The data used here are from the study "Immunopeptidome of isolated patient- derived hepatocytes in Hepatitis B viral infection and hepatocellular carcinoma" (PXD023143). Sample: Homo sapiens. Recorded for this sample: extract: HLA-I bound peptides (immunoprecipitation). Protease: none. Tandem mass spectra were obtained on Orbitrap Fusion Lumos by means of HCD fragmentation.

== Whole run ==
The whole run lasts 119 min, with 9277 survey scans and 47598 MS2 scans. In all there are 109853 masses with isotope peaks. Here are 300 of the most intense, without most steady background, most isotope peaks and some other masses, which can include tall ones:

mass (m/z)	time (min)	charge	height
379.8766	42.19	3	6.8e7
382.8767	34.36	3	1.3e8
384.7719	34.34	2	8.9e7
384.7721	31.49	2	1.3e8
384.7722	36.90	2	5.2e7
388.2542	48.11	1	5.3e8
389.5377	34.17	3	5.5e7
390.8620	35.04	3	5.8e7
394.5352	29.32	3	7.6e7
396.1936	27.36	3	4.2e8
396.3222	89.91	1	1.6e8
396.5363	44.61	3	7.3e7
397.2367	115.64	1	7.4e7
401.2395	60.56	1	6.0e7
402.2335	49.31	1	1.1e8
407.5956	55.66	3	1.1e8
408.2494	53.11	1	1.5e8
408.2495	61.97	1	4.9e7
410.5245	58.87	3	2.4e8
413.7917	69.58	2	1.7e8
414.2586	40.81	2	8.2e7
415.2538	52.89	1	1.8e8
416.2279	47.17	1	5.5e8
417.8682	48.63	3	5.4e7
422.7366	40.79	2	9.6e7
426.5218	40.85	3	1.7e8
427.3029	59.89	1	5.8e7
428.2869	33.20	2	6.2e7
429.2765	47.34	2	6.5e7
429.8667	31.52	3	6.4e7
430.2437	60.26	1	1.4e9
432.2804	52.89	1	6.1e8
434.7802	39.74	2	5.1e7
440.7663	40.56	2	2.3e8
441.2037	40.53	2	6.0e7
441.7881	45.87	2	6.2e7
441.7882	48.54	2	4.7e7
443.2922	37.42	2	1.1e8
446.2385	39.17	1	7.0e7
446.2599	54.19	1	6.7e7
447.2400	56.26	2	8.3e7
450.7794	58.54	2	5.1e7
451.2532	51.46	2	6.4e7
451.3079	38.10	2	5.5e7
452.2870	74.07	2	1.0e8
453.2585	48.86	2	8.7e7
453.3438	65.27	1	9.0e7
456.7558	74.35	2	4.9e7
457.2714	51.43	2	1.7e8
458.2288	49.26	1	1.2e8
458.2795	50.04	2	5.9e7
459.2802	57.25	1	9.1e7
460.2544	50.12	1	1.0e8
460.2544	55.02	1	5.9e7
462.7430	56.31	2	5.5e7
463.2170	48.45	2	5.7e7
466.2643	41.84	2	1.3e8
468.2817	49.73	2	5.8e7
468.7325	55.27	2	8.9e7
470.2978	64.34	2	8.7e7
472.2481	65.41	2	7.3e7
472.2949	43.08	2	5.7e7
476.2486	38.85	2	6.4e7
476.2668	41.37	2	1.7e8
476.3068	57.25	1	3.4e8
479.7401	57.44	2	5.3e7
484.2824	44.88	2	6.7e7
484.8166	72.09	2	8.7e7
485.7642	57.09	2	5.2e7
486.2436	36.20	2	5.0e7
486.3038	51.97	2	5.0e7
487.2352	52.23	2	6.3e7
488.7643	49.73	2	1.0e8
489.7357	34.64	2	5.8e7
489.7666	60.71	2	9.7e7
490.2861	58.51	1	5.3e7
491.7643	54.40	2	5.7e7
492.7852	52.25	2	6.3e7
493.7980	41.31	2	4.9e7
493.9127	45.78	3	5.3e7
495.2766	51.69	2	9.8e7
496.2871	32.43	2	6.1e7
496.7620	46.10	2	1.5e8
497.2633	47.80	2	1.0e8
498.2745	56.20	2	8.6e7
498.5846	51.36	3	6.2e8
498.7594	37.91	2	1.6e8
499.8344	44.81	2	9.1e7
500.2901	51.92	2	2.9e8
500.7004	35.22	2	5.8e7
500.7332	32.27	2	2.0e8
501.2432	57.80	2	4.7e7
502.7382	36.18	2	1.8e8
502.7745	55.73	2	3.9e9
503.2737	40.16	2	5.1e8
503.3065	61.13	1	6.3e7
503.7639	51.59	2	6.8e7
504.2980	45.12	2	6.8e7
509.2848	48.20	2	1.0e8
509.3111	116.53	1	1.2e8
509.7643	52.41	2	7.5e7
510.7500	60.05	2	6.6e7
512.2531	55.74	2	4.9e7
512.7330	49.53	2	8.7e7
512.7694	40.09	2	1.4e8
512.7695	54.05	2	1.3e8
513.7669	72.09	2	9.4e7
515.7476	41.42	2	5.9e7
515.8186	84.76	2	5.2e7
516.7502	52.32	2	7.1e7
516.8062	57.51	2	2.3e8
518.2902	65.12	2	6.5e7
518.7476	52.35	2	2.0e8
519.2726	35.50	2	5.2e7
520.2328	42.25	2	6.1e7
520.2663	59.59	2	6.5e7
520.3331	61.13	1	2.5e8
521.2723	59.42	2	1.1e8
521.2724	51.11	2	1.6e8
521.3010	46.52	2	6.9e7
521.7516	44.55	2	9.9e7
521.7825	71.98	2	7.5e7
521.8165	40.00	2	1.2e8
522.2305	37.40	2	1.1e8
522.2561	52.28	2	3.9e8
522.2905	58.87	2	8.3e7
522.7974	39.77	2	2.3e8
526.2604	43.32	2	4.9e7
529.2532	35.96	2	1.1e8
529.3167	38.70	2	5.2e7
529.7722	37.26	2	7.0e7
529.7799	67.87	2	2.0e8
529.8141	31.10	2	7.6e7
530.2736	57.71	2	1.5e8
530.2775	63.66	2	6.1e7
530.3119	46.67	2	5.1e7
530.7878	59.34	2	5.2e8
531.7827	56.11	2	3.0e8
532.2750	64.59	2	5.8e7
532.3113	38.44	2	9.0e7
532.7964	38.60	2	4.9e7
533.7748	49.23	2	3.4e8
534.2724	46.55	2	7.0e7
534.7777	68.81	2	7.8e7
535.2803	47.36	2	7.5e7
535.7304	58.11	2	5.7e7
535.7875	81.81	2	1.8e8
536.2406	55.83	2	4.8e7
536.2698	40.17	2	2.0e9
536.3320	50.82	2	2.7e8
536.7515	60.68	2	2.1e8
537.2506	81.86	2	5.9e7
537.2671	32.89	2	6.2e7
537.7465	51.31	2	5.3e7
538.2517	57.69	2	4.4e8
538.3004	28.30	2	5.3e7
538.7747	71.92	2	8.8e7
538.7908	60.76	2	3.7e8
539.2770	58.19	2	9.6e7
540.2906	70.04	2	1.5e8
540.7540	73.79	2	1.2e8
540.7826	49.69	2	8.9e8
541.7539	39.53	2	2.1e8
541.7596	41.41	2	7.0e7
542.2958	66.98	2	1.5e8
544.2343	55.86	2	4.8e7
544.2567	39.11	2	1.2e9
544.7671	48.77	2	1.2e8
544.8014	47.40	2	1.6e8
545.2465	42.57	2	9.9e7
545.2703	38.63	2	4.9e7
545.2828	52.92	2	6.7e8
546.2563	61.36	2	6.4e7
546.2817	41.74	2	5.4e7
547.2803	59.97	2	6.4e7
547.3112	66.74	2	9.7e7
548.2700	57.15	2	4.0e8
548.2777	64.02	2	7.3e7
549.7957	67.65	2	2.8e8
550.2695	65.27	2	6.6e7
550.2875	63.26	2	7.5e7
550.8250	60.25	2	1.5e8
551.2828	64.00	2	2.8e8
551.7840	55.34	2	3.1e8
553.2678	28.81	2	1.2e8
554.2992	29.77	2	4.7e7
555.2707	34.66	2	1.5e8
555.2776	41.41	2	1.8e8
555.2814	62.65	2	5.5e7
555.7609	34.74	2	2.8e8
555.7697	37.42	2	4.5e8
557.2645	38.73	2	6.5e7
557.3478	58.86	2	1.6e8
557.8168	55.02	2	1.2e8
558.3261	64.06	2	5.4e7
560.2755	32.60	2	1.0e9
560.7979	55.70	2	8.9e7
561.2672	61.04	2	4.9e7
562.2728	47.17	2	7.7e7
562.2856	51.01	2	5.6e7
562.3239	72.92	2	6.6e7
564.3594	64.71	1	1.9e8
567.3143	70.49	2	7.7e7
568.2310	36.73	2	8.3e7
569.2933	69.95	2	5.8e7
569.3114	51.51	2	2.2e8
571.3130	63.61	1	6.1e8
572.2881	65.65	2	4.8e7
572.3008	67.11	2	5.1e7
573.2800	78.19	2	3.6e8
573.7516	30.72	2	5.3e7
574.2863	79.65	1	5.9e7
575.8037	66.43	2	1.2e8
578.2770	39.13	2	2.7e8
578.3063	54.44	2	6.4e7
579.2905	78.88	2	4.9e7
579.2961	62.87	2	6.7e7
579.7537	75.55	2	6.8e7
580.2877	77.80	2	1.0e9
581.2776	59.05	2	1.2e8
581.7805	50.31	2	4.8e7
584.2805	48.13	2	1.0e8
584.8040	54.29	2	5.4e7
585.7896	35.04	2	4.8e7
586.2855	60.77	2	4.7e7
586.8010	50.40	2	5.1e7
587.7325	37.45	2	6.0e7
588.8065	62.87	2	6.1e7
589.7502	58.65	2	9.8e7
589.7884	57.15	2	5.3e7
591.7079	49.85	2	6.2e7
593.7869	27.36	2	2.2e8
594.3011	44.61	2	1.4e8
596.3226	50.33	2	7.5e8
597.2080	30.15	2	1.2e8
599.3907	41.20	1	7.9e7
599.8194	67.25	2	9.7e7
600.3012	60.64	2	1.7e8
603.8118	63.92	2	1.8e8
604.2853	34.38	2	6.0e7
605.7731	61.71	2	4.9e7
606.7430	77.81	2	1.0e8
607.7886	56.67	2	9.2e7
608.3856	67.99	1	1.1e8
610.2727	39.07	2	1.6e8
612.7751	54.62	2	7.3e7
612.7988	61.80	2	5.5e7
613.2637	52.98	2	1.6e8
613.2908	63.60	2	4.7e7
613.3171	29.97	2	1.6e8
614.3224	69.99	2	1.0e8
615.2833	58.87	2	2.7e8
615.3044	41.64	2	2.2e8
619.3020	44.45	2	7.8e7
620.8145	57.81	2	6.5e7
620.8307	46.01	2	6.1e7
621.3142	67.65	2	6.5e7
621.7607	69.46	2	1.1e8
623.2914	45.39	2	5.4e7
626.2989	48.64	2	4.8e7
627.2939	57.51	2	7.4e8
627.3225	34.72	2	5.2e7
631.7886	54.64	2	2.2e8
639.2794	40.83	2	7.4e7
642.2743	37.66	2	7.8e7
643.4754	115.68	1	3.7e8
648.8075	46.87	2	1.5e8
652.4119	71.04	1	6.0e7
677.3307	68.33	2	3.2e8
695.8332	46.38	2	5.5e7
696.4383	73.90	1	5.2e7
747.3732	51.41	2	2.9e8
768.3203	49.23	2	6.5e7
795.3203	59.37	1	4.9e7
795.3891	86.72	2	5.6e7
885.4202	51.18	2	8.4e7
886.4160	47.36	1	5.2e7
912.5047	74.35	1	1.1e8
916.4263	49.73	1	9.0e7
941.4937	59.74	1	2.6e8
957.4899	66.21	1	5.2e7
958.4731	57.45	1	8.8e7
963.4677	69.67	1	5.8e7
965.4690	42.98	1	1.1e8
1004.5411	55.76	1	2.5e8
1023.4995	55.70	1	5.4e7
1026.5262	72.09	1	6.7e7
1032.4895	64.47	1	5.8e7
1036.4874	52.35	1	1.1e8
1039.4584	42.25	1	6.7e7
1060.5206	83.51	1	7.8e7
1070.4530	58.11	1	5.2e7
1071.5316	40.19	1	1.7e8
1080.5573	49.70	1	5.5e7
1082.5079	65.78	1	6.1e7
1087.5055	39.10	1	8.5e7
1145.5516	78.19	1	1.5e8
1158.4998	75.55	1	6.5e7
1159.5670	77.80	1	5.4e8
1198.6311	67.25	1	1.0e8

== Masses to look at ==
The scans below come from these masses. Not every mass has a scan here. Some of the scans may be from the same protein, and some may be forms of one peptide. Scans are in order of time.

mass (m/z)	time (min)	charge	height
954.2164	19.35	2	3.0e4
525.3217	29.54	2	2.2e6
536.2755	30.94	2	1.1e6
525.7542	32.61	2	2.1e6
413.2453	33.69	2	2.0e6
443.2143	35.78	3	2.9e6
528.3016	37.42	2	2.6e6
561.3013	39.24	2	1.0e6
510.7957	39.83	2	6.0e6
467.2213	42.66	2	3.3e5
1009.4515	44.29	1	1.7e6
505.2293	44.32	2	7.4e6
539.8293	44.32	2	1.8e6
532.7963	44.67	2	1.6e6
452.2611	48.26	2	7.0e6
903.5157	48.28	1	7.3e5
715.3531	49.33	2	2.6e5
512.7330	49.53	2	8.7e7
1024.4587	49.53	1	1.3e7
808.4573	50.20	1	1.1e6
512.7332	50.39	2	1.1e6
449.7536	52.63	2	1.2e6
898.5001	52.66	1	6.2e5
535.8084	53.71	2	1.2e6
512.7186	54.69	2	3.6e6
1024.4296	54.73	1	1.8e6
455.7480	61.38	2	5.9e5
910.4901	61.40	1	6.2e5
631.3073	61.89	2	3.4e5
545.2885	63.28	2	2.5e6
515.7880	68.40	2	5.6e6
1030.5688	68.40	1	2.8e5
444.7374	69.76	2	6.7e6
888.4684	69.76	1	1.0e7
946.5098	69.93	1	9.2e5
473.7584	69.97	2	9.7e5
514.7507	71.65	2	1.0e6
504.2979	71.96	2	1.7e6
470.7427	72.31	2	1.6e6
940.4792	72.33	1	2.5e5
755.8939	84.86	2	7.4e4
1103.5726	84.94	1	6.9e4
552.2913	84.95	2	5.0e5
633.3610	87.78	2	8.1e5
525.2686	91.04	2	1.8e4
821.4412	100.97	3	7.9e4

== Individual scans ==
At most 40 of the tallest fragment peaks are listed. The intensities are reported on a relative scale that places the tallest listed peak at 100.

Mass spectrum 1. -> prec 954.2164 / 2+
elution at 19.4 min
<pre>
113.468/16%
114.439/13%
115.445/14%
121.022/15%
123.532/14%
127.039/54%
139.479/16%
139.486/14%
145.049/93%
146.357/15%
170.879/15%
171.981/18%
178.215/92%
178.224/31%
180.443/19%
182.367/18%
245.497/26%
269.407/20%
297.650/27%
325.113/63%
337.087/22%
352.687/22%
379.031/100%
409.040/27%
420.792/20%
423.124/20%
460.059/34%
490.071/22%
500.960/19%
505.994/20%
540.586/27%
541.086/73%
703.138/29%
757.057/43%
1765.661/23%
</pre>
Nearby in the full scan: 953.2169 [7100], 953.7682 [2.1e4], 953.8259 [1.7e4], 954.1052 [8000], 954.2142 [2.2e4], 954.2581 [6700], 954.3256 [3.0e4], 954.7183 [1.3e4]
Candidate: no confident match

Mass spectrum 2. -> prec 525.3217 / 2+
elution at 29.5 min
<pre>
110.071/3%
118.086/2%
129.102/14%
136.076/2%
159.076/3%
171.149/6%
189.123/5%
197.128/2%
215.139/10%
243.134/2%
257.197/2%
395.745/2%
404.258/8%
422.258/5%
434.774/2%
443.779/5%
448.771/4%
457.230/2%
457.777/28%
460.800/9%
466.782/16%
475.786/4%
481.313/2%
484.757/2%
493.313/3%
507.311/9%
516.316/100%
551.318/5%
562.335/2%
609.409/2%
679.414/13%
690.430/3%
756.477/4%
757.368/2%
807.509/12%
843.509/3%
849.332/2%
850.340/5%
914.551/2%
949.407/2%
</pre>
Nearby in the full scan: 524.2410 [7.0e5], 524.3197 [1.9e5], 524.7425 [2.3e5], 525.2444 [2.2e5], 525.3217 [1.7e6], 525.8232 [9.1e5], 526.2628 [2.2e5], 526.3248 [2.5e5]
Candidate: ELKKKFSAV
Estimated confidence: firm, 99%
Source protein: Rab effector MyRIP (MYRIP, Q8NFW9)
Peak labels:
516.316 → prec-H2O++
457.777 → b8-H2O++
466.782 → b8++
679.414 → y6
807.509 → y7
215.139 → a2
460.800 → y8++
404.258 → y7++
551.318 → y5
422.258 → b7-H2O++
189.123 → y2
756.477 → b6-H2O
159.076 → internal-SA
843.509 → b7-H2O
481.313 → b4-H2O
257.197 → internal-KK
914.551 → b8-H2O
243.134 → b2
609.409 → b5-H2O
118.086 → y1
395.745 → y7-NH3++

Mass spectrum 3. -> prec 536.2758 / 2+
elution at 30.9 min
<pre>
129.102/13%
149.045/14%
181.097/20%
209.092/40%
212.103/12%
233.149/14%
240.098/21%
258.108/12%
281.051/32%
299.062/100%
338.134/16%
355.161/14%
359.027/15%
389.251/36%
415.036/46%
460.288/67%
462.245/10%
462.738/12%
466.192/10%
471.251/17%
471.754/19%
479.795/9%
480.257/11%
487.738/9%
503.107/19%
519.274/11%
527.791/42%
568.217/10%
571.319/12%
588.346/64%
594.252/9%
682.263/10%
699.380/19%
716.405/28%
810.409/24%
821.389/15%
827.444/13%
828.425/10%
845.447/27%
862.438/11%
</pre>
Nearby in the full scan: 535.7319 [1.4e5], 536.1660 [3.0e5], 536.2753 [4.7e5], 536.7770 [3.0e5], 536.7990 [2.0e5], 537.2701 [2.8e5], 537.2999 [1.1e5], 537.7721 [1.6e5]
Candidate: EPEQQARTL
Estimated confidence: firm, 99%
Source protein: Ras and Rab interactor 3 (RIN3, Q8TB24)
Peak labels:
460.288 → y4
588.346 → y5
209.092 → b2-H2O
389.251 → y3
716.405 → y6
845.447 → y7
240.098 → internal-EQ-H2O
471.754 → y8++
699.380 → y6-NH3
338.134 → b3-H2O
821.389 → b7-H2O
355.161 → internal-PEQ
233.149 → y2
827.444 → y7-H2O
258.108 → internal-EQ
571.319 → y5-NH3
828.425 → y7-NH3
466.192 → b4-H2O
594.252 → b5-H2O

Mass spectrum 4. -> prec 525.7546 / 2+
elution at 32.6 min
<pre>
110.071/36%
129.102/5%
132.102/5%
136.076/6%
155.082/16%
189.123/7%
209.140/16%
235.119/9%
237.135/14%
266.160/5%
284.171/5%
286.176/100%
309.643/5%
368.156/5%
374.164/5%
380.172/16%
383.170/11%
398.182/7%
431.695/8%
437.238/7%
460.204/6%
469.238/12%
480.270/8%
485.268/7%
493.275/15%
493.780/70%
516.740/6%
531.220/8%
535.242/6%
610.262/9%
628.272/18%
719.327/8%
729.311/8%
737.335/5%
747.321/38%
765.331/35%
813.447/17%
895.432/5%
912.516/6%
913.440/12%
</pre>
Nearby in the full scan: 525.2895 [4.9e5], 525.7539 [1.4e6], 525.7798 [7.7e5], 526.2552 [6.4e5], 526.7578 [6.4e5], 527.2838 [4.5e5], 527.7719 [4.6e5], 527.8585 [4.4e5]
Candidate: HPYHTEPGL
Estimated confidence: firm, 99%
Source protein: Zinc finger SWIM domain-containing protein 8 (ZSWIM8, A7E2V4)
Peak labels:
286.176 → y3
747.321 → b6-H2O
110.071 → imm. H
765.331 → b6
628.272 → internal-PYHTE
155.082 → internal-PG
380.172 → b3-H2O
913.440 → y8
383.170 → b6++
235.119 → b2
431.695 → b7++
531.220 → internal-YHTE
398.182 → b3
189.123 → y2
460.204 → b8++
535.242 → b4
136.076 → imm. Y
309.643 → b5-H2O++
895.432 → y8-H2O
374.164 → b6-H2O++
737.335 → a6
368.156 → internal-HTE
132.102 → y1

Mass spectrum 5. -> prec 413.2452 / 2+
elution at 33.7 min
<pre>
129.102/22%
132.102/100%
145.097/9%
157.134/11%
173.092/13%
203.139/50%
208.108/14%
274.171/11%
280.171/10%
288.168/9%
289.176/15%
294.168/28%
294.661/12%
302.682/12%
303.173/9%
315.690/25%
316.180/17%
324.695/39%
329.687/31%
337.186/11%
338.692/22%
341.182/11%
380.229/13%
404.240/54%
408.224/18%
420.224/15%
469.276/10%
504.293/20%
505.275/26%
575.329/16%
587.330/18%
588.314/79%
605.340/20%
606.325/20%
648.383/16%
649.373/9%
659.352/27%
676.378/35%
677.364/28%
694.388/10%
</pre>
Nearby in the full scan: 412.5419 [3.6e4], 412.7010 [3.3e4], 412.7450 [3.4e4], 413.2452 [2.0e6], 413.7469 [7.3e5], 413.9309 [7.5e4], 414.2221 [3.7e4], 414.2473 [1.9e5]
Candidate: QPKPATAL
Estimated confidence: good, 90%
Source protein: Sister chromatid cohesion protein PDS5 homolog A (PDS5A, Q29RF7)
Peak labels:
132.102 → y1
404.240 → prec-H2O++
203.139 → y2
676.378 → b7-H2O
677.364 → b7-NH3
505.275 → b5-NH3
338.692 → b7-H2O++
605.340 → b6-H2O
606.325 → b6-NH3
504.293 → b5-H2O
208.108 → b2-H2O
173.092 → internal-AT
337.186 → b3-NH3
341.182 → internal-PATA
694.388 → b7
145.097 → internal-AT-CO
303.173 → b6-H2O++

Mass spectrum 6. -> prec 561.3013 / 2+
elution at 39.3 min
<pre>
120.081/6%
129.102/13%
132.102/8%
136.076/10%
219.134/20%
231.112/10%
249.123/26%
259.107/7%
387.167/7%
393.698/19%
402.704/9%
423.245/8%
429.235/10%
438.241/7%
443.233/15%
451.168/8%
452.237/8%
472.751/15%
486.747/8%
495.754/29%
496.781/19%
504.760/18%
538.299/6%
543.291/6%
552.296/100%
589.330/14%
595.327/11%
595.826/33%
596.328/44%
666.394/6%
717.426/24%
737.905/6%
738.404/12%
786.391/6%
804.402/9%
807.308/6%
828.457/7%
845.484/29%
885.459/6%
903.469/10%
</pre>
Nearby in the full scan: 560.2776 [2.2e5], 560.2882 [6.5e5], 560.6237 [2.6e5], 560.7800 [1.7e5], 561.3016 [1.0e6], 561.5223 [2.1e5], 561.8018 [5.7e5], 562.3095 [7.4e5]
Candidate: EFQKRDVSL
Estimated confidence: firm, 99%
Source protein: 182 kDa tankyrase-1-binding protein (TNKS1BP1, Q9C0C2)
Peak labels:
552.296 → prec-H2O++
845.484 → y7
495.754 → b8++
249.123 → a2
717.426 → y6
219.134 → y2
496.781 → y8++
393.698 → b6-H2O++
443.233 → b7-H2O++
589.330 → y5
903.469 → b7
804.402 → b6
402.704 → b6++
423.245 → y7++
132.102 → y1
452.237 → b7++
486.747 → b8-H2O++
387.167 → b3-H2O
828.457 → y7-NH3
259.107 → b2-H2O
120.081 → imm. F
786.391 → b6-H2O
885.459 → b7-H2O

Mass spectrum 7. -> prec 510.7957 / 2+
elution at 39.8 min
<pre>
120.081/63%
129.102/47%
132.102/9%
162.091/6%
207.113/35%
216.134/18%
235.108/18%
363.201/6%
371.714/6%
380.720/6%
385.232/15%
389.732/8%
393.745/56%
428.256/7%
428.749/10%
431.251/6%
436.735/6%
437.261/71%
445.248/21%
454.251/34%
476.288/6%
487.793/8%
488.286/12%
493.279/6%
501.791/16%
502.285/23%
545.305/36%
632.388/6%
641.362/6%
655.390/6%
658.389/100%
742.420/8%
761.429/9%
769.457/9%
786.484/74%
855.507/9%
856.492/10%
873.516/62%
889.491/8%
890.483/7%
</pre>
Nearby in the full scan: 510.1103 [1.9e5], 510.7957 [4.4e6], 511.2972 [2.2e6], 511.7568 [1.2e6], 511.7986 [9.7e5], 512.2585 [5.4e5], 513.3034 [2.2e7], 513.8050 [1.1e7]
Candidate: FSKLREQL
Estimated confidence: firm, 99%
Source protein: Apolipoprotein A-I (APOA1, P02647)
Peak labels:
658.389 → y5
786.484 → y6
437.261 → y7++
120.081 → imm. F
873.516 → y7
393.745 → y6++
545.305 → y4
207.113 → a2
502.285 → prec-NH3++
445.248 → b7++
216.134 → internal-SK
235.108 → b2
501.791 → prec-H2O++
385.232 → y6-NH3++
428.749 → y7-NH3++
856.492 → y7-NH3
761.429 → b6
769.457 → y6-NH3
855.507 → y7-H2O
132.102 → y1
889.491 → b7
428.256 → y7-H2O++
363.201 → b3
436.735 → b7-NH3++
476.288 → b4
632.388 → b5
641.362 → y5-NH3

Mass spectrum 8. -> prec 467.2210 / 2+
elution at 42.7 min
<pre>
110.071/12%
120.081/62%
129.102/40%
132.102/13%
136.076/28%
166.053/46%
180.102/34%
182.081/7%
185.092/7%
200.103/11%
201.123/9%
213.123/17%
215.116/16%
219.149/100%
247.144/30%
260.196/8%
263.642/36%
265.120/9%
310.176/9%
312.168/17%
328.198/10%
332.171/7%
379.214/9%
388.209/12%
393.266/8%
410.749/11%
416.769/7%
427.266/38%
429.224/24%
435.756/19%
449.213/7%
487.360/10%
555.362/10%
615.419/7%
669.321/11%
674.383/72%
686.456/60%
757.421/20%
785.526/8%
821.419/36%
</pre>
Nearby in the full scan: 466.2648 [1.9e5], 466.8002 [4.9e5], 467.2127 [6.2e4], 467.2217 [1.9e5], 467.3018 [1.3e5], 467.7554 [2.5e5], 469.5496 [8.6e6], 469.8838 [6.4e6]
Candidate: SPALDNAVM(ox)
Estimated confidence: good, 90%
Source protein: SR-related and CTD-associated factor 4 (SCAF4, O95104)
Peak labels:
166.053 → y1
669.321 → b7
201.123 → y2-CH4SO
265.120 → y2
185.092 → b2

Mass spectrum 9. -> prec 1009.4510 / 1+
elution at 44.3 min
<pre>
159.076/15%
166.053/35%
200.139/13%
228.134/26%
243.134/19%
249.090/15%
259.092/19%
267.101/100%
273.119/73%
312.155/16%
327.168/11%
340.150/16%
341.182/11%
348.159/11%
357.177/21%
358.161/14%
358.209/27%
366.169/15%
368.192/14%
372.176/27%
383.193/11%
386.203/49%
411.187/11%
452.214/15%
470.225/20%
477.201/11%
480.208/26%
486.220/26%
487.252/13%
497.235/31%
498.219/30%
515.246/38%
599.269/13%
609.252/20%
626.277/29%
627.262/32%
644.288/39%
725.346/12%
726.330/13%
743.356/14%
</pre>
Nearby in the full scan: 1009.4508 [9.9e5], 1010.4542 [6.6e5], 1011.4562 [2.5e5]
Candidate: SANLEEVTM(ox)
Estimated confidence: firm, 99%
Source protein: Protein DEK (DEK, P35659)
Peak labels:
267.101 → y2
273.119 → b3
386.203 → b4
644.288 → b6
515.246 → b5
166.053 → y1
627.262 → b6-NH3
497.235 → b5-H2O
498.219 → b5-NH3
626.277 → b6-H2O
358.209 → a4
372.176 → internal-LEE
486.220 → internal-NLEE
228.134 → internal-NL
357.177 → internal-NLE
243.134 → internal-LE
259.092 → internal-EE
340.150 → internal-EEV-H2O
249.090 → y2-H2O
159.076 → b2
366.169 → y3
743.356 → b7
368.192 → b4-H2O
358.161 → internal-EEV
200.139 → internal-NL-CO
487.252 → a5
726.330 → b7-NH3
725.346 → b7-H2O
348.159 → y3-H2O
477.201 → y4-H2O

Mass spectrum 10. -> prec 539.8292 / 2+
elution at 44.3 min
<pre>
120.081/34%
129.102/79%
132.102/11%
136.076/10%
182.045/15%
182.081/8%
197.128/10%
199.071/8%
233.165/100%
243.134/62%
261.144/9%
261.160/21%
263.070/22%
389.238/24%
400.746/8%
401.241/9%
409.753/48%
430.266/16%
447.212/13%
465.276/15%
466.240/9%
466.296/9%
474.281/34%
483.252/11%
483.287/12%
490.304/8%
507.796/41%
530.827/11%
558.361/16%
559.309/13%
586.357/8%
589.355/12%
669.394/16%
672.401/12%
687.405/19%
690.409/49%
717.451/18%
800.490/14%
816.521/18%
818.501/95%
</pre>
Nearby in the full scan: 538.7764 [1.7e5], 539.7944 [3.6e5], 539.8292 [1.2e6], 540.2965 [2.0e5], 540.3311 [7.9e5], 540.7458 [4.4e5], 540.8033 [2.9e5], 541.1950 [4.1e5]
Candidate: FIKTTVKEL
Estimated confidence: firm, 98%
Source protein: Protein DEK (DEK, P35659)
Peak labels:
233.165 → a2
818.501 → b7
243.134 → y2-H2O
690.409 → b6
409.753 → b7++
120.081 → imm. F
474.281 → b8++
389.238 → y3
261.160 → b2
430.266 → internal-KTTV
465.276 → b8-H2O++
800.490 → b7-H2O
672.401 → b6-H2O
589.355 → y5
132.102 → y1
530.827 → prec-H2O++
466.296 → y8++
261.144 → y2
401.241 → b7-NH3++
400.746 → y7-H2O++
490.304 → b4

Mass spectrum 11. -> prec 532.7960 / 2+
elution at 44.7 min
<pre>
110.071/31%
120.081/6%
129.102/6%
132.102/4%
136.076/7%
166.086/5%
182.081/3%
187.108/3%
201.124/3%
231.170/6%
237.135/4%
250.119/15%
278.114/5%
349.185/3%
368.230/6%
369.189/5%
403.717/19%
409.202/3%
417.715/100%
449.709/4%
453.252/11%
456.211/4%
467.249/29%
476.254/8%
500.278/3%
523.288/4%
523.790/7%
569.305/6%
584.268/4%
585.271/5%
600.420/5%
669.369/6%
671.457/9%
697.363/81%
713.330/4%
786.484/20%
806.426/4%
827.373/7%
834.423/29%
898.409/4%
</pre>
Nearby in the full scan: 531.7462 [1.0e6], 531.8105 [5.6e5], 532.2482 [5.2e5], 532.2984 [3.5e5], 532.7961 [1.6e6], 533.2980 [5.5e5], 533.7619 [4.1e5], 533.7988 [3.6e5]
Candidate: RPDSLQHVL
Estimated confidence: firm, 99%
Source protein: Complement factor D (CFD, P00746)
Peak labels:
417.715 → b7++
697.363 → b6
110.071 → imm. H
467.249 → b8++
834.423 → b7
523.790 → prec-H2O++
569.305 → b5
368.230 → y3
231.170 → y2
669.369 → a6
369.189 → b3
806.426 → a7
237.135 → b2-NH3
132.102 → y1
201.124 → internal-SL
409.202 → b7-NH3++
349.185 → b6++

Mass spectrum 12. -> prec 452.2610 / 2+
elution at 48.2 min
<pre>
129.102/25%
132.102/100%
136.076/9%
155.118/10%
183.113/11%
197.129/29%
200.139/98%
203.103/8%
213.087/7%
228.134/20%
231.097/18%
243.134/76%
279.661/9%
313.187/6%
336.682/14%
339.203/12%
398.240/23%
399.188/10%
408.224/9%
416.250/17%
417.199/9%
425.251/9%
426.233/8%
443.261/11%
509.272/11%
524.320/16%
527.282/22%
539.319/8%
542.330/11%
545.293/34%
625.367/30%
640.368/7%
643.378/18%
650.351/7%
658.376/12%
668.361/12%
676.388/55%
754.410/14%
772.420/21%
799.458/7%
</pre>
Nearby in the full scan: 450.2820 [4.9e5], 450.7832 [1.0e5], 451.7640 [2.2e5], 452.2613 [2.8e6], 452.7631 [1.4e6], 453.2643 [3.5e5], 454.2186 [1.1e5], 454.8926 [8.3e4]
Candidate: NIKSVTEL
Estimated confidence: firm, 99%
Source protein: Fatty acid-binding protein, liver (FABP1, P07148)
Peak labels:
132.102 → y1
200.139 → a2
243.134 → y2-H2O
676.388 → y6
625.367 → b6-H2O
772.420 → b7
228.134 → b2
231.097 → internal-TE
643.378 → b6
416.250 → internal-KSVT
524.320 → b5-H2O
754.410 → b7-H2O
339.203 → b3-NH3
658.376 → y6-H2O
542.330 → b5
443.261 → b4
417.199 → internal-SVTE
425.251 → b4-H2O
203.103 → internal-TE-CO
426.233 → b4-NH3
213.087 → internal-TE-H2O
313.187 → b6-H2O++

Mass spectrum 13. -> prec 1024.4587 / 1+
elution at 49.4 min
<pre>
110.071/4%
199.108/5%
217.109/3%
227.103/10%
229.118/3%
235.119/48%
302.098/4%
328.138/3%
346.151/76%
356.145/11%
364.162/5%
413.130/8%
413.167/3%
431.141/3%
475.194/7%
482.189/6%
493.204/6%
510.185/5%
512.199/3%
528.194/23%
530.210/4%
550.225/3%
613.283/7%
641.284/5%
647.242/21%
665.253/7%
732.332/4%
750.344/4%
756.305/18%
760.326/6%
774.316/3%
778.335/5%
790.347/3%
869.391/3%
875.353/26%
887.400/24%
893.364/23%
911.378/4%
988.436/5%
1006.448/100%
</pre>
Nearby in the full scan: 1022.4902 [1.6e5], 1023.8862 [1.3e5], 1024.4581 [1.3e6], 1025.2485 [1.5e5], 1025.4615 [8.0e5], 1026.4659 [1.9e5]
Candidate: HPEEGDLDL
Estimated confidence: firm, 99%
Source protein: Scaffold attachment factor B1 (SAFB, Q15424) (or a close relative)
Peak labels:
1006.448 → prec-H2O
235.119 → b2
875.353 → b8-H2O
887.400 → y8
528.194 → internal-PEEGD
893.364 → b8
647.242 → b6-H2O
356.145 → internal-PEE
227.103 → internal-PE
665.253 → b6
475.194 → b4-H2O
493.204 → b4
760.326 → b7-H2O
364.162 → b3
778.335 → b7
199.108 → internal-PE-CO
110.071 → imm. H
302.098 → internal-EGD
750.344 → a7
413.167 → internal-PEEG
431.141 → internal-EEGD
869.391 → y8-H2O
790.347 → y7
550.225 → b5
229.118 → y2-H2O

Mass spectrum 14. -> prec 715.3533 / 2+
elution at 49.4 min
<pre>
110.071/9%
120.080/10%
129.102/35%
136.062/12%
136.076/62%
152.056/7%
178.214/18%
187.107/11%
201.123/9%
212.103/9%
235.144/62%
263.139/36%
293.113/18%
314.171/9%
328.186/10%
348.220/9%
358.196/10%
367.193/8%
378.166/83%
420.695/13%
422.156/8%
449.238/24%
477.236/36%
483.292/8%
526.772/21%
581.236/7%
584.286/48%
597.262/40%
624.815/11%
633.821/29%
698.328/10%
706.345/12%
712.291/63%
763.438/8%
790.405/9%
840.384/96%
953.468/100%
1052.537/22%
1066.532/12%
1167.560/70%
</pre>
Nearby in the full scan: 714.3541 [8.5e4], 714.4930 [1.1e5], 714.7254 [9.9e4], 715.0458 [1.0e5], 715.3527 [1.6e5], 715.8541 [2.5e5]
Candidate: YVDVLKDSGRDY
Estimated confidence: firm, 99%
Source protein: Apolipoprotein A-I (APOA1, P02647)
Peak labels:
953.468 → y8
840.384 → y7
378.166 → b3
1167.560 → y10
712.291 → y6
136.076 → imm. Y
235.144 → a2
584.286 → y10++
597.262 → y5
477.236 → b4
263.139 → b2
633.821 → y11++
449.238 → a4
1052.537 → y9
526.772 → y9++
420.695 → y7++
706.345 → prec-H2O++
624.815 → b11++
328.186 → internal-DVL
314.171 → internal-VDV

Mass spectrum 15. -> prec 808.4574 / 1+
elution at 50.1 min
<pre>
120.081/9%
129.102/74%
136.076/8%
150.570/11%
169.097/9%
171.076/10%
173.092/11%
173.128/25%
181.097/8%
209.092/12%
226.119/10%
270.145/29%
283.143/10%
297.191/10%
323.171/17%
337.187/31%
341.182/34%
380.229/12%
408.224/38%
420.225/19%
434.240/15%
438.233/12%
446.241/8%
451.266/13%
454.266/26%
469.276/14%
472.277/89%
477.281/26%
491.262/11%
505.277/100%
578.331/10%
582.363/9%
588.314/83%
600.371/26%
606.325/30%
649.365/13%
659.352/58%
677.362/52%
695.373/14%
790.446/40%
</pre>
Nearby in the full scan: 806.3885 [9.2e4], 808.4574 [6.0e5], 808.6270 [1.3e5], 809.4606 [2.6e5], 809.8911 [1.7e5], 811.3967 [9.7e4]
Candidate: (pyro)-QPKPATAL
Estimated confidence: firm, 99%
Source protein: Sister chromatid cohesion protein PDS5 homolog A (PDS5A, Q29RF7)
Peak labels:
505.277 → b5
472.277 → y5
588.314 → b6-H2O
659.352 → b7-H2O
677.362 → b7
790.446 → prec-H2O
341.182 → internal-PATA
337.187 → b3
606.325 → b6
270.145 → internal-PAT
477.281 → a5
454.266 → y5-H2O
600.371 → y6
434.240 → b4
649.365 → a7
209.092 → b2
173.092 → internal-AT
297.191 → internal-KPA
578.331 → a6
169.097 → internal-PA
582.363 → y6-H2O
181.097 → a2

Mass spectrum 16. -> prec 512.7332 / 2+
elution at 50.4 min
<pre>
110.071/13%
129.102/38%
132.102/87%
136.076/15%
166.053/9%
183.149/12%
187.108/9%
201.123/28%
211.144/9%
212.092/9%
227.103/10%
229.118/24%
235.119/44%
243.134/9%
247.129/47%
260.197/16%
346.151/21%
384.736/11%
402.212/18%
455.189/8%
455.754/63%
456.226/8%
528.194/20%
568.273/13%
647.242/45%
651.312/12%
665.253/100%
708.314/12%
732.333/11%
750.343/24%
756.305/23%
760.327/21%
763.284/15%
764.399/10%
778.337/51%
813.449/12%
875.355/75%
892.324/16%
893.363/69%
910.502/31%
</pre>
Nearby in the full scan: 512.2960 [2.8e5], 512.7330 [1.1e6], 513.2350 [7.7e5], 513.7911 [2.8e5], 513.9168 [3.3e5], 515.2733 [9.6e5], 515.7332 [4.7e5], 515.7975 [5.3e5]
The same neutral mass as scan 13, in a different charge state. Shared peaks include scan 13's b2, b6, b7 and b8.
Candidate: HPEEGDLDL
Estimated confidence: firm, 99%
Source protein: Scaffold attachment factor B1 (SAFB, Q15424) (or a close relative)
Peak labels:
665.253 → b6
132.102 → y1
875.355 → b8-H2O
893.363 → b8
778.337 → b7
247.129 → y2
647.242 → b6-H2O
235.119 → b2
229.118 → y2-H2O
750.343 → a7
346.151 → b3-H2O
760.327 → b7-H2O
528.194 → internal-PEEGD
110.071 → imm. H
227.103 → internal-PE
Probable second peptide in the scan: IPENNPVKL, 2+, precursor 512.30. Ions: b2 211.144, y2 260.197, b5 568.273, b7 764.399, y7 813.449, y8 910.502

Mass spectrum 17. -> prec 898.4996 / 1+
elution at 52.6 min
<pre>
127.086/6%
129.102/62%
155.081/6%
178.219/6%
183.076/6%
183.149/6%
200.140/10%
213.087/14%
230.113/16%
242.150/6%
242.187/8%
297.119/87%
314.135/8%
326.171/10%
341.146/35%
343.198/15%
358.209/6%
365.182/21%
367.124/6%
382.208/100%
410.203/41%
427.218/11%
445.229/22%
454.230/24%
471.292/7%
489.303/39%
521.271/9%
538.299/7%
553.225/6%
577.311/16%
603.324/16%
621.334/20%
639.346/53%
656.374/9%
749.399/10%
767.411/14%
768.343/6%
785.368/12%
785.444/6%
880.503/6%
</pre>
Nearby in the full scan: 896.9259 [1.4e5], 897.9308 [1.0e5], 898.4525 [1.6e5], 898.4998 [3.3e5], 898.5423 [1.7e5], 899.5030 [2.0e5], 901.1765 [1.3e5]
Candidate: (pyro)-QANIKTQL
Estimated confidence: firm, 99%
Source protein: Nucleoporin p54 (NUP54, Q7Z3B4)
Peak labels:
382.208 → a4
297.119 → b3
639.346 → b6
410.203 → b4
489.303 → y4
621.334 → b6-H2O
343.198 → y3-H2O
767.411 → b7
749.399 → b7-H2O
521.271 → b5-NH3
538.299 → b5
471.292 → y4-H2O
242.150 → y2-H2O
183.076 → b2
358.209 → internal-KTQ
155.081 → a2

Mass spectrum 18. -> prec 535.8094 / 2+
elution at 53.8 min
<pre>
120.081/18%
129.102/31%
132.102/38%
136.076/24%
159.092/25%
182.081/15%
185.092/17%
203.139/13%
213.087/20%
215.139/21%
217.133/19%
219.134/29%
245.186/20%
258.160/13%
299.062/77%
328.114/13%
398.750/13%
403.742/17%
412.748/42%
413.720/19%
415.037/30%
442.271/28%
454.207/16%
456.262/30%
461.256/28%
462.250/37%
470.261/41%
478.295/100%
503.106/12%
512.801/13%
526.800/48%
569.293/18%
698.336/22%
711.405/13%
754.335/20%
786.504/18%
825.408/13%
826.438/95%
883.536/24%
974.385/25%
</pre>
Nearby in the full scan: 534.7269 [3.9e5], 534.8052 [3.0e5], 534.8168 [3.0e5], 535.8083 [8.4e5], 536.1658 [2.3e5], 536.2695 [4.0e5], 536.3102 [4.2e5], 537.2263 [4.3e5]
Candidate: DPDKIEKIL
Estimated confidence: firm, 98%
Source protein: tRNA-dihydrouridine(20) synthase [NAD(P)+]-like (DUS2, Q9NX74)
Peak labels:
478.295 → y8++
826.438 → b7
526.800 → prec-H2O++
470.261 → b8++
132.102 → y1
461.256 → b8-H2O++
698.336 → b6
245.186 → y2
213.087 → b2
413.720 → b7++
569.293 → b5
185.092 → a2
711.405 → internal-PDKIEK
328.114 → b3

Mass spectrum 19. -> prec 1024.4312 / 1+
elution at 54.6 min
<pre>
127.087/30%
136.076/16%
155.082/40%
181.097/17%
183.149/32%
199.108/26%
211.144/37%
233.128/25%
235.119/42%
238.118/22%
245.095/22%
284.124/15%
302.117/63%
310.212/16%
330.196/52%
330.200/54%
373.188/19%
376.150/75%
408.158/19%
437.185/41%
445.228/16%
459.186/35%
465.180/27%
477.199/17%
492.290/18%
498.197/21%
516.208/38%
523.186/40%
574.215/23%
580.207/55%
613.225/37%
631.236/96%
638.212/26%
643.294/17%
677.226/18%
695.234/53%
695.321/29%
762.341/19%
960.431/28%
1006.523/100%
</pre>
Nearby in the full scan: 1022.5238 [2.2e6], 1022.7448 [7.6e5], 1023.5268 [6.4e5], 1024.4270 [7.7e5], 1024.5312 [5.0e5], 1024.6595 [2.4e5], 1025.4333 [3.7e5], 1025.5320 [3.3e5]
Candidate: GPM(ox)YDDPTL
Estimated confidence: firm, 99%
Source protein: Methyl-CpG-binding protein 2 (MECP2, P51608)
Peak labels:
631.236 → b6-CH4SO
302.117 → b3
580.207 → b5
330.200 → y3
695.234 → b6
437.185 → a4
523.186 → internal-PM(ox)YD
155.082 → b2
516.208 → b5-CH4SO
127.087 → a2
960.431 → prec-CH4SO
465.180 → b4
638.212 → internal-PM(ox)YDD
238.118 → b3-CH4SO
408.158 → internal-PM(ox)Y
677.226 → b6-H2O
136.076 → imm. Y
445.228 → y4

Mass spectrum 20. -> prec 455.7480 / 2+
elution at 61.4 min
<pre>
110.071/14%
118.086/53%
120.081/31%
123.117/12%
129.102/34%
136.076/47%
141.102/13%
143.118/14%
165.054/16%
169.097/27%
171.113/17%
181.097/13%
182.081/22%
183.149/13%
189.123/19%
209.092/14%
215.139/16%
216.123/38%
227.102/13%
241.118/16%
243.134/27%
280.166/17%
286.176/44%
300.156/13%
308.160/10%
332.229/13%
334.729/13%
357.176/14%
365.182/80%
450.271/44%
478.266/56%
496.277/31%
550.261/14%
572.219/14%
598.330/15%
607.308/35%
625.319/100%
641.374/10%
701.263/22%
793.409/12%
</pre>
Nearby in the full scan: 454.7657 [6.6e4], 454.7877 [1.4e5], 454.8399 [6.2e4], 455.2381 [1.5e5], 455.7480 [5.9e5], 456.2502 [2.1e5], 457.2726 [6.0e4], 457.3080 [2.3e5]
Candidate: EPVGLEPAV
Estimated confidence: firm, 99%
Source protein: Scaffold attachment factor B1 (SAFB, Q15424) (or a close relative)
Peak labels:
625.319 → b6
365.182 → b4-H2O
478.266 → b5-H2O
118.086 → y1
286.176 → y3
607.308 → b6-H2O
496.277 → b5
169.097 → internal-PA
243.134 → internal-LE
189.123 → y2
171.113 → y2-H2O
215.139 → internal-LE-CO
209.092 → b2-H2O
141.102 → internal-PA-CO
300.156 → internal-GLE
227.102 → b2
793.409 → b8
308.160 → b3-H2O

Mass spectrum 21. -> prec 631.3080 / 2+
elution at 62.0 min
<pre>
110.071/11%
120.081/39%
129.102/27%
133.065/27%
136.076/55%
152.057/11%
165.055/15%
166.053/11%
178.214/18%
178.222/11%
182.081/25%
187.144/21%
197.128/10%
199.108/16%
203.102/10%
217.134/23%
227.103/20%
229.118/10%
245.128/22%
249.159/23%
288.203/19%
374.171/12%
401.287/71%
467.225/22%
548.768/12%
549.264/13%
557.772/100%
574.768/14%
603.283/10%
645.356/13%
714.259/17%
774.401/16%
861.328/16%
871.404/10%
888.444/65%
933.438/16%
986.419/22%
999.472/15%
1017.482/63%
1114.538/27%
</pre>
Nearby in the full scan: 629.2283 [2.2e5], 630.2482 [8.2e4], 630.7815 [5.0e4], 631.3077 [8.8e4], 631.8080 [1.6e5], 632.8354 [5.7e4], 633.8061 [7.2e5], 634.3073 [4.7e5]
Candidate: FPENEEDIRL
Estimated confidence: firm, 99%
Source protein: Zinc finger SWIM domain-containing protein 8 (ZSWIM8, A7E2V4)
Peak labels:
557.772 → y9++
401.287 → y3
888.444 → y7
1017.482 → y8
120.081 → imm. F
1114.538 → y9
217.134 → a2
245.128 → b2
227.103 → internal-PE
288.203 → y2
714.259 → internal-PENEED
774.401 → y6
861.328 → b7
199.108 → internal-PE-CO
999.472 → y8-H2O
549.264 → y9-NH3++
645.356 → y5
548.768 → y9-H2O++
374.171 → b3
229.118 → internal-DI

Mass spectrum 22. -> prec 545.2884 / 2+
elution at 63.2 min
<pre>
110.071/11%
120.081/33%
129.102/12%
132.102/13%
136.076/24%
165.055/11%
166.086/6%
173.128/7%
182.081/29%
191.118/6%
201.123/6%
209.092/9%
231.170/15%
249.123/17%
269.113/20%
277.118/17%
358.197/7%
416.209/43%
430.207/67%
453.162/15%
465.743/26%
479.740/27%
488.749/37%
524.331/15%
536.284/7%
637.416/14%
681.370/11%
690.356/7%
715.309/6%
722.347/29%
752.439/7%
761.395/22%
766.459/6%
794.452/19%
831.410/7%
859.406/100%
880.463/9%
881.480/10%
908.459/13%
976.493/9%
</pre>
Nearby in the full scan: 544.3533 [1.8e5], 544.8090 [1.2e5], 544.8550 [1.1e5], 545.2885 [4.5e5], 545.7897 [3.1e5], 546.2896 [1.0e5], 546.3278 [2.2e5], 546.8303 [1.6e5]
Candidate: (pyro)-QPEDLRHVL
Estimated confidence: firm, 99%
Source protein: Carbohydrate sulfotransferase 13 (CHST13, Q8NET6)
Peak labels:
859.406 → b7
430.207 → b7++
722.347 → b6
479.740 → b8++
524.331 → y4
231.170 → y2
453.162 → b4
637.416 → y5
132.102 → y1
110.071 → imm. H
881.480 → y7
209.092 → b2
536.284 → prec-H2O++
752.439 → y6
831.410 → a7

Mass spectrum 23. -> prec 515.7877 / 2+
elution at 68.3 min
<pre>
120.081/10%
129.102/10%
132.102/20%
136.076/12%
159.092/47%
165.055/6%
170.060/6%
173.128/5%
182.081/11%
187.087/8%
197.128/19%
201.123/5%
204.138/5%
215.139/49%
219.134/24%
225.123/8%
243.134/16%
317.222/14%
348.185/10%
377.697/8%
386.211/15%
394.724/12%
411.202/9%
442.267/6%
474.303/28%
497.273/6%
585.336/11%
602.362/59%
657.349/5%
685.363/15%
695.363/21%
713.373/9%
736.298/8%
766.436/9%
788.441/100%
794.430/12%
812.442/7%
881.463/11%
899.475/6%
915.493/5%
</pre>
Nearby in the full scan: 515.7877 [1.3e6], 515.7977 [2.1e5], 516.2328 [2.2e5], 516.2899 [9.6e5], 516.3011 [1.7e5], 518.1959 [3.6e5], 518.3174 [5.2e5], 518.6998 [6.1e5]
Candidate: ELWQRVSL
Estimated confidence: firm, 99%
Source protein: Zinc finger SWIM domain-containing protein 8 (ZSWIM8, A7E2V4)
Peak labels:
788.441 → y6
602.362 → y5
215.139 → a2
159.092 → imm. W
474.303 → y4
219.134 → y2
695.363 → b5-H2O
132.102 → y1
243.134 → b2
386.211 → y6-NH3++
394.724 → y6++
794.430 → b6-H2O
585.336 → y5-NH3
881.463 → b7-H2O
348.185 → b5-H2O++
411.202 → b3-H2O
713.373 → b5
225.123 → b2-H2O
812.442 → b6
899.475 → b7
201.123 → y2-H2O

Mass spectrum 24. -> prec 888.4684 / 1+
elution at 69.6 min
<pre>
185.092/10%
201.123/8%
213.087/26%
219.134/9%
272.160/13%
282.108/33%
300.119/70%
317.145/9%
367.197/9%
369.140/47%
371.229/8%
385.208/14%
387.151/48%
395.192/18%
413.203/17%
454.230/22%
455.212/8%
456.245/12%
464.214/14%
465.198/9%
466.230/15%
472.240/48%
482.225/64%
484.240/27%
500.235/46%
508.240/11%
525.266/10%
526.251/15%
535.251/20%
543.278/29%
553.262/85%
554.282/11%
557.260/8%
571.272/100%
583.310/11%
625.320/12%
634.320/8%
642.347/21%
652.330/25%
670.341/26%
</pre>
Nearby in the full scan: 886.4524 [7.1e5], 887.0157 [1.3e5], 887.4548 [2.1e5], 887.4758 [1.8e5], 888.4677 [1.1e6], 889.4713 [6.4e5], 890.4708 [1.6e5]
Candidate: SPDSLAVSL
Estimated confidence: firm, 99%
Source protein: Immunoglobulin kappa variable 4-1 (IGKV4-1, P06312)
Peak labels:
571.272 → b6
553.262 → b6-H2O
300.119 → b3
482.225 → b5-H2O
387.151 → b4
472.240 → a5
369.140 → b4-H2O
500.235 → b5
543.278 → a6
484.240 → internal-PDSLA
670.341 → b7
213.087 → internal-PD
652.330 → b7-H2O
642.347 → a7
413.203 → internal-PDSL
272.160 → internal-SLA
583.310 → internal-PDSLAV
185.092 → b2
219.134 → y2
201.123 → y2-H2O
371.229 → y4-H2O

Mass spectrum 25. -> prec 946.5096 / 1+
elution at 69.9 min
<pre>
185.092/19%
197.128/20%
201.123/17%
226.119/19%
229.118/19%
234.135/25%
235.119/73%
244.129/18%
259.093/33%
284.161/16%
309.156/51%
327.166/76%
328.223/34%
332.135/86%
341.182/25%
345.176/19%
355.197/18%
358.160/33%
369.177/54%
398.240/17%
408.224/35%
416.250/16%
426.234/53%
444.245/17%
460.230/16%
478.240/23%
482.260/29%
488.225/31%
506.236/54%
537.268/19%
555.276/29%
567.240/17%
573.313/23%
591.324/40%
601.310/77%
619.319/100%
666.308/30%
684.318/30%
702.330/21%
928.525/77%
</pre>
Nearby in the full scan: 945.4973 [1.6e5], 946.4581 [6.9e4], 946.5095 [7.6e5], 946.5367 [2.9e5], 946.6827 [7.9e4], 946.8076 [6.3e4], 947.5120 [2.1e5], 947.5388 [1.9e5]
Candidate: AATTVEEIL
Estimated confidence: good, 90%
Source protein: 182 kDa tankyrase-1-binding protein (TNKS1BP1, Q9C0C2)
Peak labels:
327.166 → b4-H2O
426.234 → b5-H2O
684.318 → b7-H2O
555.276 → b6-H2O
702.330 → b7
345.176 → b4
244.129 → b3
444.245 → b5
416.250 → a5

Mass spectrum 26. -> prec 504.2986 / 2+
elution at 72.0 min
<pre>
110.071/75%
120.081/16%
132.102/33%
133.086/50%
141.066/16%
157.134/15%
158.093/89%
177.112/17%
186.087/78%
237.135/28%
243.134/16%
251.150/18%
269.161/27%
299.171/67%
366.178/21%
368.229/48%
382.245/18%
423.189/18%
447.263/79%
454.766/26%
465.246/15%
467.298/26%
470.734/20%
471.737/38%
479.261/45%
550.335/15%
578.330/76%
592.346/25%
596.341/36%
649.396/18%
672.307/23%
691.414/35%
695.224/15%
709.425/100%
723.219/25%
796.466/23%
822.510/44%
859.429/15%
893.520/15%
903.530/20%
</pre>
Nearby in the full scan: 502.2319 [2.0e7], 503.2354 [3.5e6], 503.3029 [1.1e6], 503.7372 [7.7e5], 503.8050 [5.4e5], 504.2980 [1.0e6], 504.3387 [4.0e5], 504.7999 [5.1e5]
Candidate: NAILEVHVL
Estimated confidence: firm, 98%
Source protein: Endoglin (ENG, P17813)
Peak labels:
709.425 → y6
158.093 → a2
186.087 → b2
578.330 → y5-H2O
110.071 → imm. H
299.171 → b3
368.229 → y3
479.261 → internal-LEVH
822.510 → y7
596.341 → y5
691.414 → y6-H2O
132.102 → y1
237.135 → internal-VH
467.298 → y4
366.178 → internal-EVH
243.134 → internal-LE
465.246 → internal-EVHV

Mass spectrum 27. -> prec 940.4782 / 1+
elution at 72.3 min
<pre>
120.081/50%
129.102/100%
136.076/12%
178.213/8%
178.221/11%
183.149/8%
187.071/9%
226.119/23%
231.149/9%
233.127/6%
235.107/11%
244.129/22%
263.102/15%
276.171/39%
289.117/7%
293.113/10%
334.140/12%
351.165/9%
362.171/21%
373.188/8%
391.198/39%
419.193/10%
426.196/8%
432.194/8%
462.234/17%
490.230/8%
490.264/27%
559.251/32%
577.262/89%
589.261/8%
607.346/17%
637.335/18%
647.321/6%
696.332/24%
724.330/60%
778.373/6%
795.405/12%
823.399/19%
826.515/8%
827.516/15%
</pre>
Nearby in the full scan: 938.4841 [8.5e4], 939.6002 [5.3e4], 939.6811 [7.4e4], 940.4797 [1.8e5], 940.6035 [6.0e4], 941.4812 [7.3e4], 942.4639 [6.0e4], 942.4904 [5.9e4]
Candidate: DAFKDFVV
Estimated confidence: firm, 99%
Source protein: Kit ligand (KITLG, P21583)
Peak labels:
577.262 → b5
724.330 → b6
120.081 → imm. F
391.198 → internal-FKD
559.251 → b5-H2O
490.264 → internal-KDFV
696.332 → a6
362.171 → internal-DFV
823.399 → b7
462.234 → b4
607.346 → y5
334.140 → b3
795.405 → a7
187.071 → b2

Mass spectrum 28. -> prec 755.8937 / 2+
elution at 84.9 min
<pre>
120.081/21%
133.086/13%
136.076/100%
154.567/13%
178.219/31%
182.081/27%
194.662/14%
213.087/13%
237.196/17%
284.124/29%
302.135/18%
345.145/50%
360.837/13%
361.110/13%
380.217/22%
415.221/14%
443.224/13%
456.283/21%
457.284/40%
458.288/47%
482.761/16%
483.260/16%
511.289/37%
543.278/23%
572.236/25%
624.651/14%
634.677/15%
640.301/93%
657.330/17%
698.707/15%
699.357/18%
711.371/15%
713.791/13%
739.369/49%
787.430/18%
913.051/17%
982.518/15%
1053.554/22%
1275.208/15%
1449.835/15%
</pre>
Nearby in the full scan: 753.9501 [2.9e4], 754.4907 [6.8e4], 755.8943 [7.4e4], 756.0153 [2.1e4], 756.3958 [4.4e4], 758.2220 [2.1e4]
Candidate: ATELQPALSAALYY
Estimated confidence: firm, 99%
Source protein: Methionine--tRNA ligase, cytoplasmic (MARS1, P56192)
Peak labels:
136.076 → imm. Y
345.145 → y2
511.289 → internal-PALSAA
284.124 → b3-H2O
182.081 → y1
543.278 → b5
1053.554 → b11
302.135 → b3
982.518 → b10
711.371 → b7
415.221 → b4

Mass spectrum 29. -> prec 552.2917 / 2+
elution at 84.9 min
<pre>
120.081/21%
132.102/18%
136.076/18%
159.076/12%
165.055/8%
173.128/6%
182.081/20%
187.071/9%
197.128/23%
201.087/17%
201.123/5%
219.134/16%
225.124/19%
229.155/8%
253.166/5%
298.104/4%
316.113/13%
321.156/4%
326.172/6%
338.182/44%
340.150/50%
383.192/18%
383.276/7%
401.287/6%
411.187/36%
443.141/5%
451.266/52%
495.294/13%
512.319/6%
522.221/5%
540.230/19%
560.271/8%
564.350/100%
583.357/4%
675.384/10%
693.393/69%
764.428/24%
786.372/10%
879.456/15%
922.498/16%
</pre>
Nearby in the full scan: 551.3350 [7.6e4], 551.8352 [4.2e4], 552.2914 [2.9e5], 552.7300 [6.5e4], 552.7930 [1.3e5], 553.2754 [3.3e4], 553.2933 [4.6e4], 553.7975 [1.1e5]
Candidate: (pyro)-QLDAELLRY
Estimated confidence: firm, 99%
Source protein: DNA-directed RNA polymerase I subunit RPA43 (POLR1F, Q3B726)
Peak labels:
564.350 → y4
693.393 → y5
451.266 → y3
340.150 → b3
338.182 → y2
411.187 → b4
764.428 → y6
197.128 → a2
182.081 → y1
540.230 → b5
225.124 → b2
136.076 → imm. Y
383.192 → a4
201.087 → internal-AE
922.498 → b8
879.456 → y7
316.113 → internal-DAE
159.076 → internal-DA-CO
675.384 → y5-H2O
187.071 → internal-DA
383.276 → internal-LLR
512.319 → internal-ELLR
522.221 → b5-H2O
298.104 → internal-DAE-H2O
321.156 → y2-NH3

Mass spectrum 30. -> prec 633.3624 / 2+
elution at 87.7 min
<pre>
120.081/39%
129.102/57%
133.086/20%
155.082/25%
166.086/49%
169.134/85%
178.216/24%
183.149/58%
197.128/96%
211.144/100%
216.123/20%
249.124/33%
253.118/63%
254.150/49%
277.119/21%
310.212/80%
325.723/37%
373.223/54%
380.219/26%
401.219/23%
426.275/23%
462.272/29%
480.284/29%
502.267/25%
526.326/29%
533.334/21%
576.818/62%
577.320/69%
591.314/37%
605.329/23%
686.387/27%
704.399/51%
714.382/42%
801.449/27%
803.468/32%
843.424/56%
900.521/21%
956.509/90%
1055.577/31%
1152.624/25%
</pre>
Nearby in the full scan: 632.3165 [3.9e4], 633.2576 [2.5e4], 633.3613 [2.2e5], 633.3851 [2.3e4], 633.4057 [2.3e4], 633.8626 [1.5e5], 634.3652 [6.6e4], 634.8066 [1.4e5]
Candidate: LPVLESFKVSF
Estimated confidence: firm, 99%
Source protein: Apolipoprotein A-I (APOA1, P02647)
Peak labels:
211.144 → b2
197.128 → internal-PV
956.509 → y8
169.134 → internal-PV-CO
310.212 → b3
577.320 → y10++ iso1
253.118 → y2
576.818 → y10++
183.149 → a2
843.424 → y7
166.086 → y1
714.382 → y6
120.081 → imm. F
1055.577 → y9
462.272 → y4-H2O
480.284 → y4
1152.624 → y10

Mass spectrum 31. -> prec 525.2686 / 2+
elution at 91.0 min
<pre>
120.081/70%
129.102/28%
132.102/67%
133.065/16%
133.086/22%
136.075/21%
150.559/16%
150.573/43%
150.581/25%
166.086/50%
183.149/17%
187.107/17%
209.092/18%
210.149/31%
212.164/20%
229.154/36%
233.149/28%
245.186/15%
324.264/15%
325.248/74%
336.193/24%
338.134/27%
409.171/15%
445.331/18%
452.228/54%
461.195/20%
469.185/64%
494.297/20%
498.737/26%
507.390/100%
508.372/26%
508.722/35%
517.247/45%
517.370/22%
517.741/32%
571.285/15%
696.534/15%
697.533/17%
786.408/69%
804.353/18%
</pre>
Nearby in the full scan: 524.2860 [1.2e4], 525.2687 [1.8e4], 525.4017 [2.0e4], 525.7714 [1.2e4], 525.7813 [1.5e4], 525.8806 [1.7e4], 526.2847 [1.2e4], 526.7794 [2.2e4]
Candidate: (pyro)-QPEAFFSKL
Estimated confidence: firm, 99%
Source protein: Migration and invasion-inhibitory protein (MIIP, Q5JXC2)
Peak labels:
120.081 → imm. F
132.102 → y1
338.134 → b3
494.297 → y4
209.092 → b2
409.171 → b4

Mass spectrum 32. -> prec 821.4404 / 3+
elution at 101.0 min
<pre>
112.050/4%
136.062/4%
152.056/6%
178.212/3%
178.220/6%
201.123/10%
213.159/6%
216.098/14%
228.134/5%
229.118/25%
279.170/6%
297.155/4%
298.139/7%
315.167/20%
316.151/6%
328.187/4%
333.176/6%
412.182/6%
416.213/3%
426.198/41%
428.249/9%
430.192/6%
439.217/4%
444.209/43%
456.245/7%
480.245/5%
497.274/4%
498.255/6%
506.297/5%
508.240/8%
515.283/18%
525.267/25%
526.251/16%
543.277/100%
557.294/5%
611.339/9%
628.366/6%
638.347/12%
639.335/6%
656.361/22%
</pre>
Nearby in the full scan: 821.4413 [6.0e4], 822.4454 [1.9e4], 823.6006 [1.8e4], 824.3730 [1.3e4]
Candidate: unidentified

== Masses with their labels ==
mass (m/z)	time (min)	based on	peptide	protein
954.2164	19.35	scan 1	no label	-
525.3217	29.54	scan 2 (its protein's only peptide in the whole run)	ELKKKFSAV	MYRIP (rests on one peptide)
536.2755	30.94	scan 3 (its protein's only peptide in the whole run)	EPEQQARTL	RIN3 (rests on one peptide)
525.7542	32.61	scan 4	HPYHTEPGL	ZSWIM8
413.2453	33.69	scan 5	QPKPATAL	PDS5A
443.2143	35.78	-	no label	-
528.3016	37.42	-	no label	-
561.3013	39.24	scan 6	EFQKRDVSL	TNKS1BP1
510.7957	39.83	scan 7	FSKLREQL	APOA1
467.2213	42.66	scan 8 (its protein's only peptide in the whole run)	SPALDNAVM(ox)	SCAF4 (rests on one peptide)
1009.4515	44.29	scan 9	SANLEEVTM(ox)	DEK
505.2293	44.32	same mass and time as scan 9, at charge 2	SANLEEVTM(ox)	DEK
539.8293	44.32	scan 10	FIKTTVKEL	DEK
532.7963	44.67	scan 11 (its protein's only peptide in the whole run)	RPDSLQHVL	CFD (rests on one peptide)
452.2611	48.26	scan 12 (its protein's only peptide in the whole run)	NIKSVTEL	FABP1 (rests on one peptide)
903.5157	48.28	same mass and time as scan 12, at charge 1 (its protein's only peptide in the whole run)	NIKSVTEL	FABP1 (rests on one peptide)
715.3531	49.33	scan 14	YVDVLKDSGRDY	APOA1
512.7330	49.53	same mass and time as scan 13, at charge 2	HPEEGDLDL	SAFB (or a close relative)
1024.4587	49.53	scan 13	HPEEGDLDL	SAFB (or a close relative)
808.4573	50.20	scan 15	(pyro)-QPKPATAL	PDS5A
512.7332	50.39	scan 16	HPEEGDLDL	SAFB (or a close relative)
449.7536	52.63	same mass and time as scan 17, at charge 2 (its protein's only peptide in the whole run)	(pyro)-QANIKTQL	NUP54 (rests on one peptide)
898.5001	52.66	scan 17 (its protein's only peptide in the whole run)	(pyro)-QANIKTQL	NUP54 (rests on one peptide)
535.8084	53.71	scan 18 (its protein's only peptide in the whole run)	DPDKIEKIL	DUS2 (rests on one peptide)
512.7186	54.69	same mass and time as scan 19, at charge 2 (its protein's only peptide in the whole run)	GPM(ox)YDDPTL	MECP2 (rests on one peptide)
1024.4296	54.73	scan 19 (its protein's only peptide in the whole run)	GPM(ox)YDDPTL	MECP2 (rests on one peptide)
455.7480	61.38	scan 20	EPVGLEPAV	SAFB (or a close relative)
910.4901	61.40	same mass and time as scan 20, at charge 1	EPVGLEPAV	SAFB (or a close relative)
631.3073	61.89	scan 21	FPENEEDIRL	ZSWIM8
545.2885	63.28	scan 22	(pyro)-QPEDLRHVL	CHST13
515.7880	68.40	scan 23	ELWQRVSL	ZSWIM8
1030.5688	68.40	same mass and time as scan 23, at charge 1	ELWQRVSL	ZSWIM8
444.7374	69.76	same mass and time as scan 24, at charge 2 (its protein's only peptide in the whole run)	SPDSLAVSL	IGKV4-1 (rests on one peptide)
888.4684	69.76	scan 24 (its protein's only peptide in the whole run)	SPDSLAVSL	IGKV4-1 (rests on one peptide)
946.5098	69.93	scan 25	AATTVEEIL	TNKS1BP1
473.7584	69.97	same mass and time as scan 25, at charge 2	AATTVEEIL	TNKS1BP1
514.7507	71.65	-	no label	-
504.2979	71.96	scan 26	NAILEVHVL	ENG
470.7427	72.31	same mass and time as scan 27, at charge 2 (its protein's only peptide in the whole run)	DAFKDFVV	KITLG (rests on one peptide)
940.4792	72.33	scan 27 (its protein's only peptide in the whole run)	DAFKDFVV	KITLG (rests on one peptide)
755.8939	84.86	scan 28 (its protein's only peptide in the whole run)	ATELQPALSAALYY	MARS1 (rests on one peptide)
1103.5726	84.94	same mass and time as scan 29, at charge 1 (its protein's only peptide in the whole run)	(pyro)-QLDAELLRY	POLR1F (rests on one peptide)
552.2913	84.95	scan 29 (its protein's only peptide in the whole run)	(pyro)-QLDAELLRY	POLR1F (rests on one peptide)
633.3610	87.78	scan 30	LPVLESFKVSF	APOA1
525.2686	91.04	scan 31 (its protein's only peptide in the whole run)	(pyro)-QPEAFFSKL	MIIP (rests on one peptide)
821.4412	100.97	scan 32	no label	-

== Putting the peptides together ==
- Scans 4, 21 and 23: 3 peptides of Zinc finger SWIM domain-containing protein 8 (ZSWIM8, A7E2V4). These scans cover residues 113-122, 1588-1596 and 1823-1830 of its 1837 residues.
- Scans 6 and 25: 2 peptides of 182 kDa tankyrase-1-binding protein (TNKS1BP1, Q9C0C2). These scans cover residues 157-165 and 929-937 of its 1729 residues.
- Scans 7, 14 and 30: 3 peptides of Apolipoprotein A-I (APOA1, P02647). These scans cover residues 42-53, 81-88 and 243-253 of its 267 residues.
- Scans 9 and 10: 2 peptides of Protein DEK (DEK, P35659). These scans cover residues 335-343 and 365-373 of its 375 residues.
- Scans 13, 16 and 20: 2 peptides of Scaffold attachment factor B1 (SAFB, Q15424). These scans cover residues 265-273 and 310-318 of its 915 residues. Each could also come from a close relative.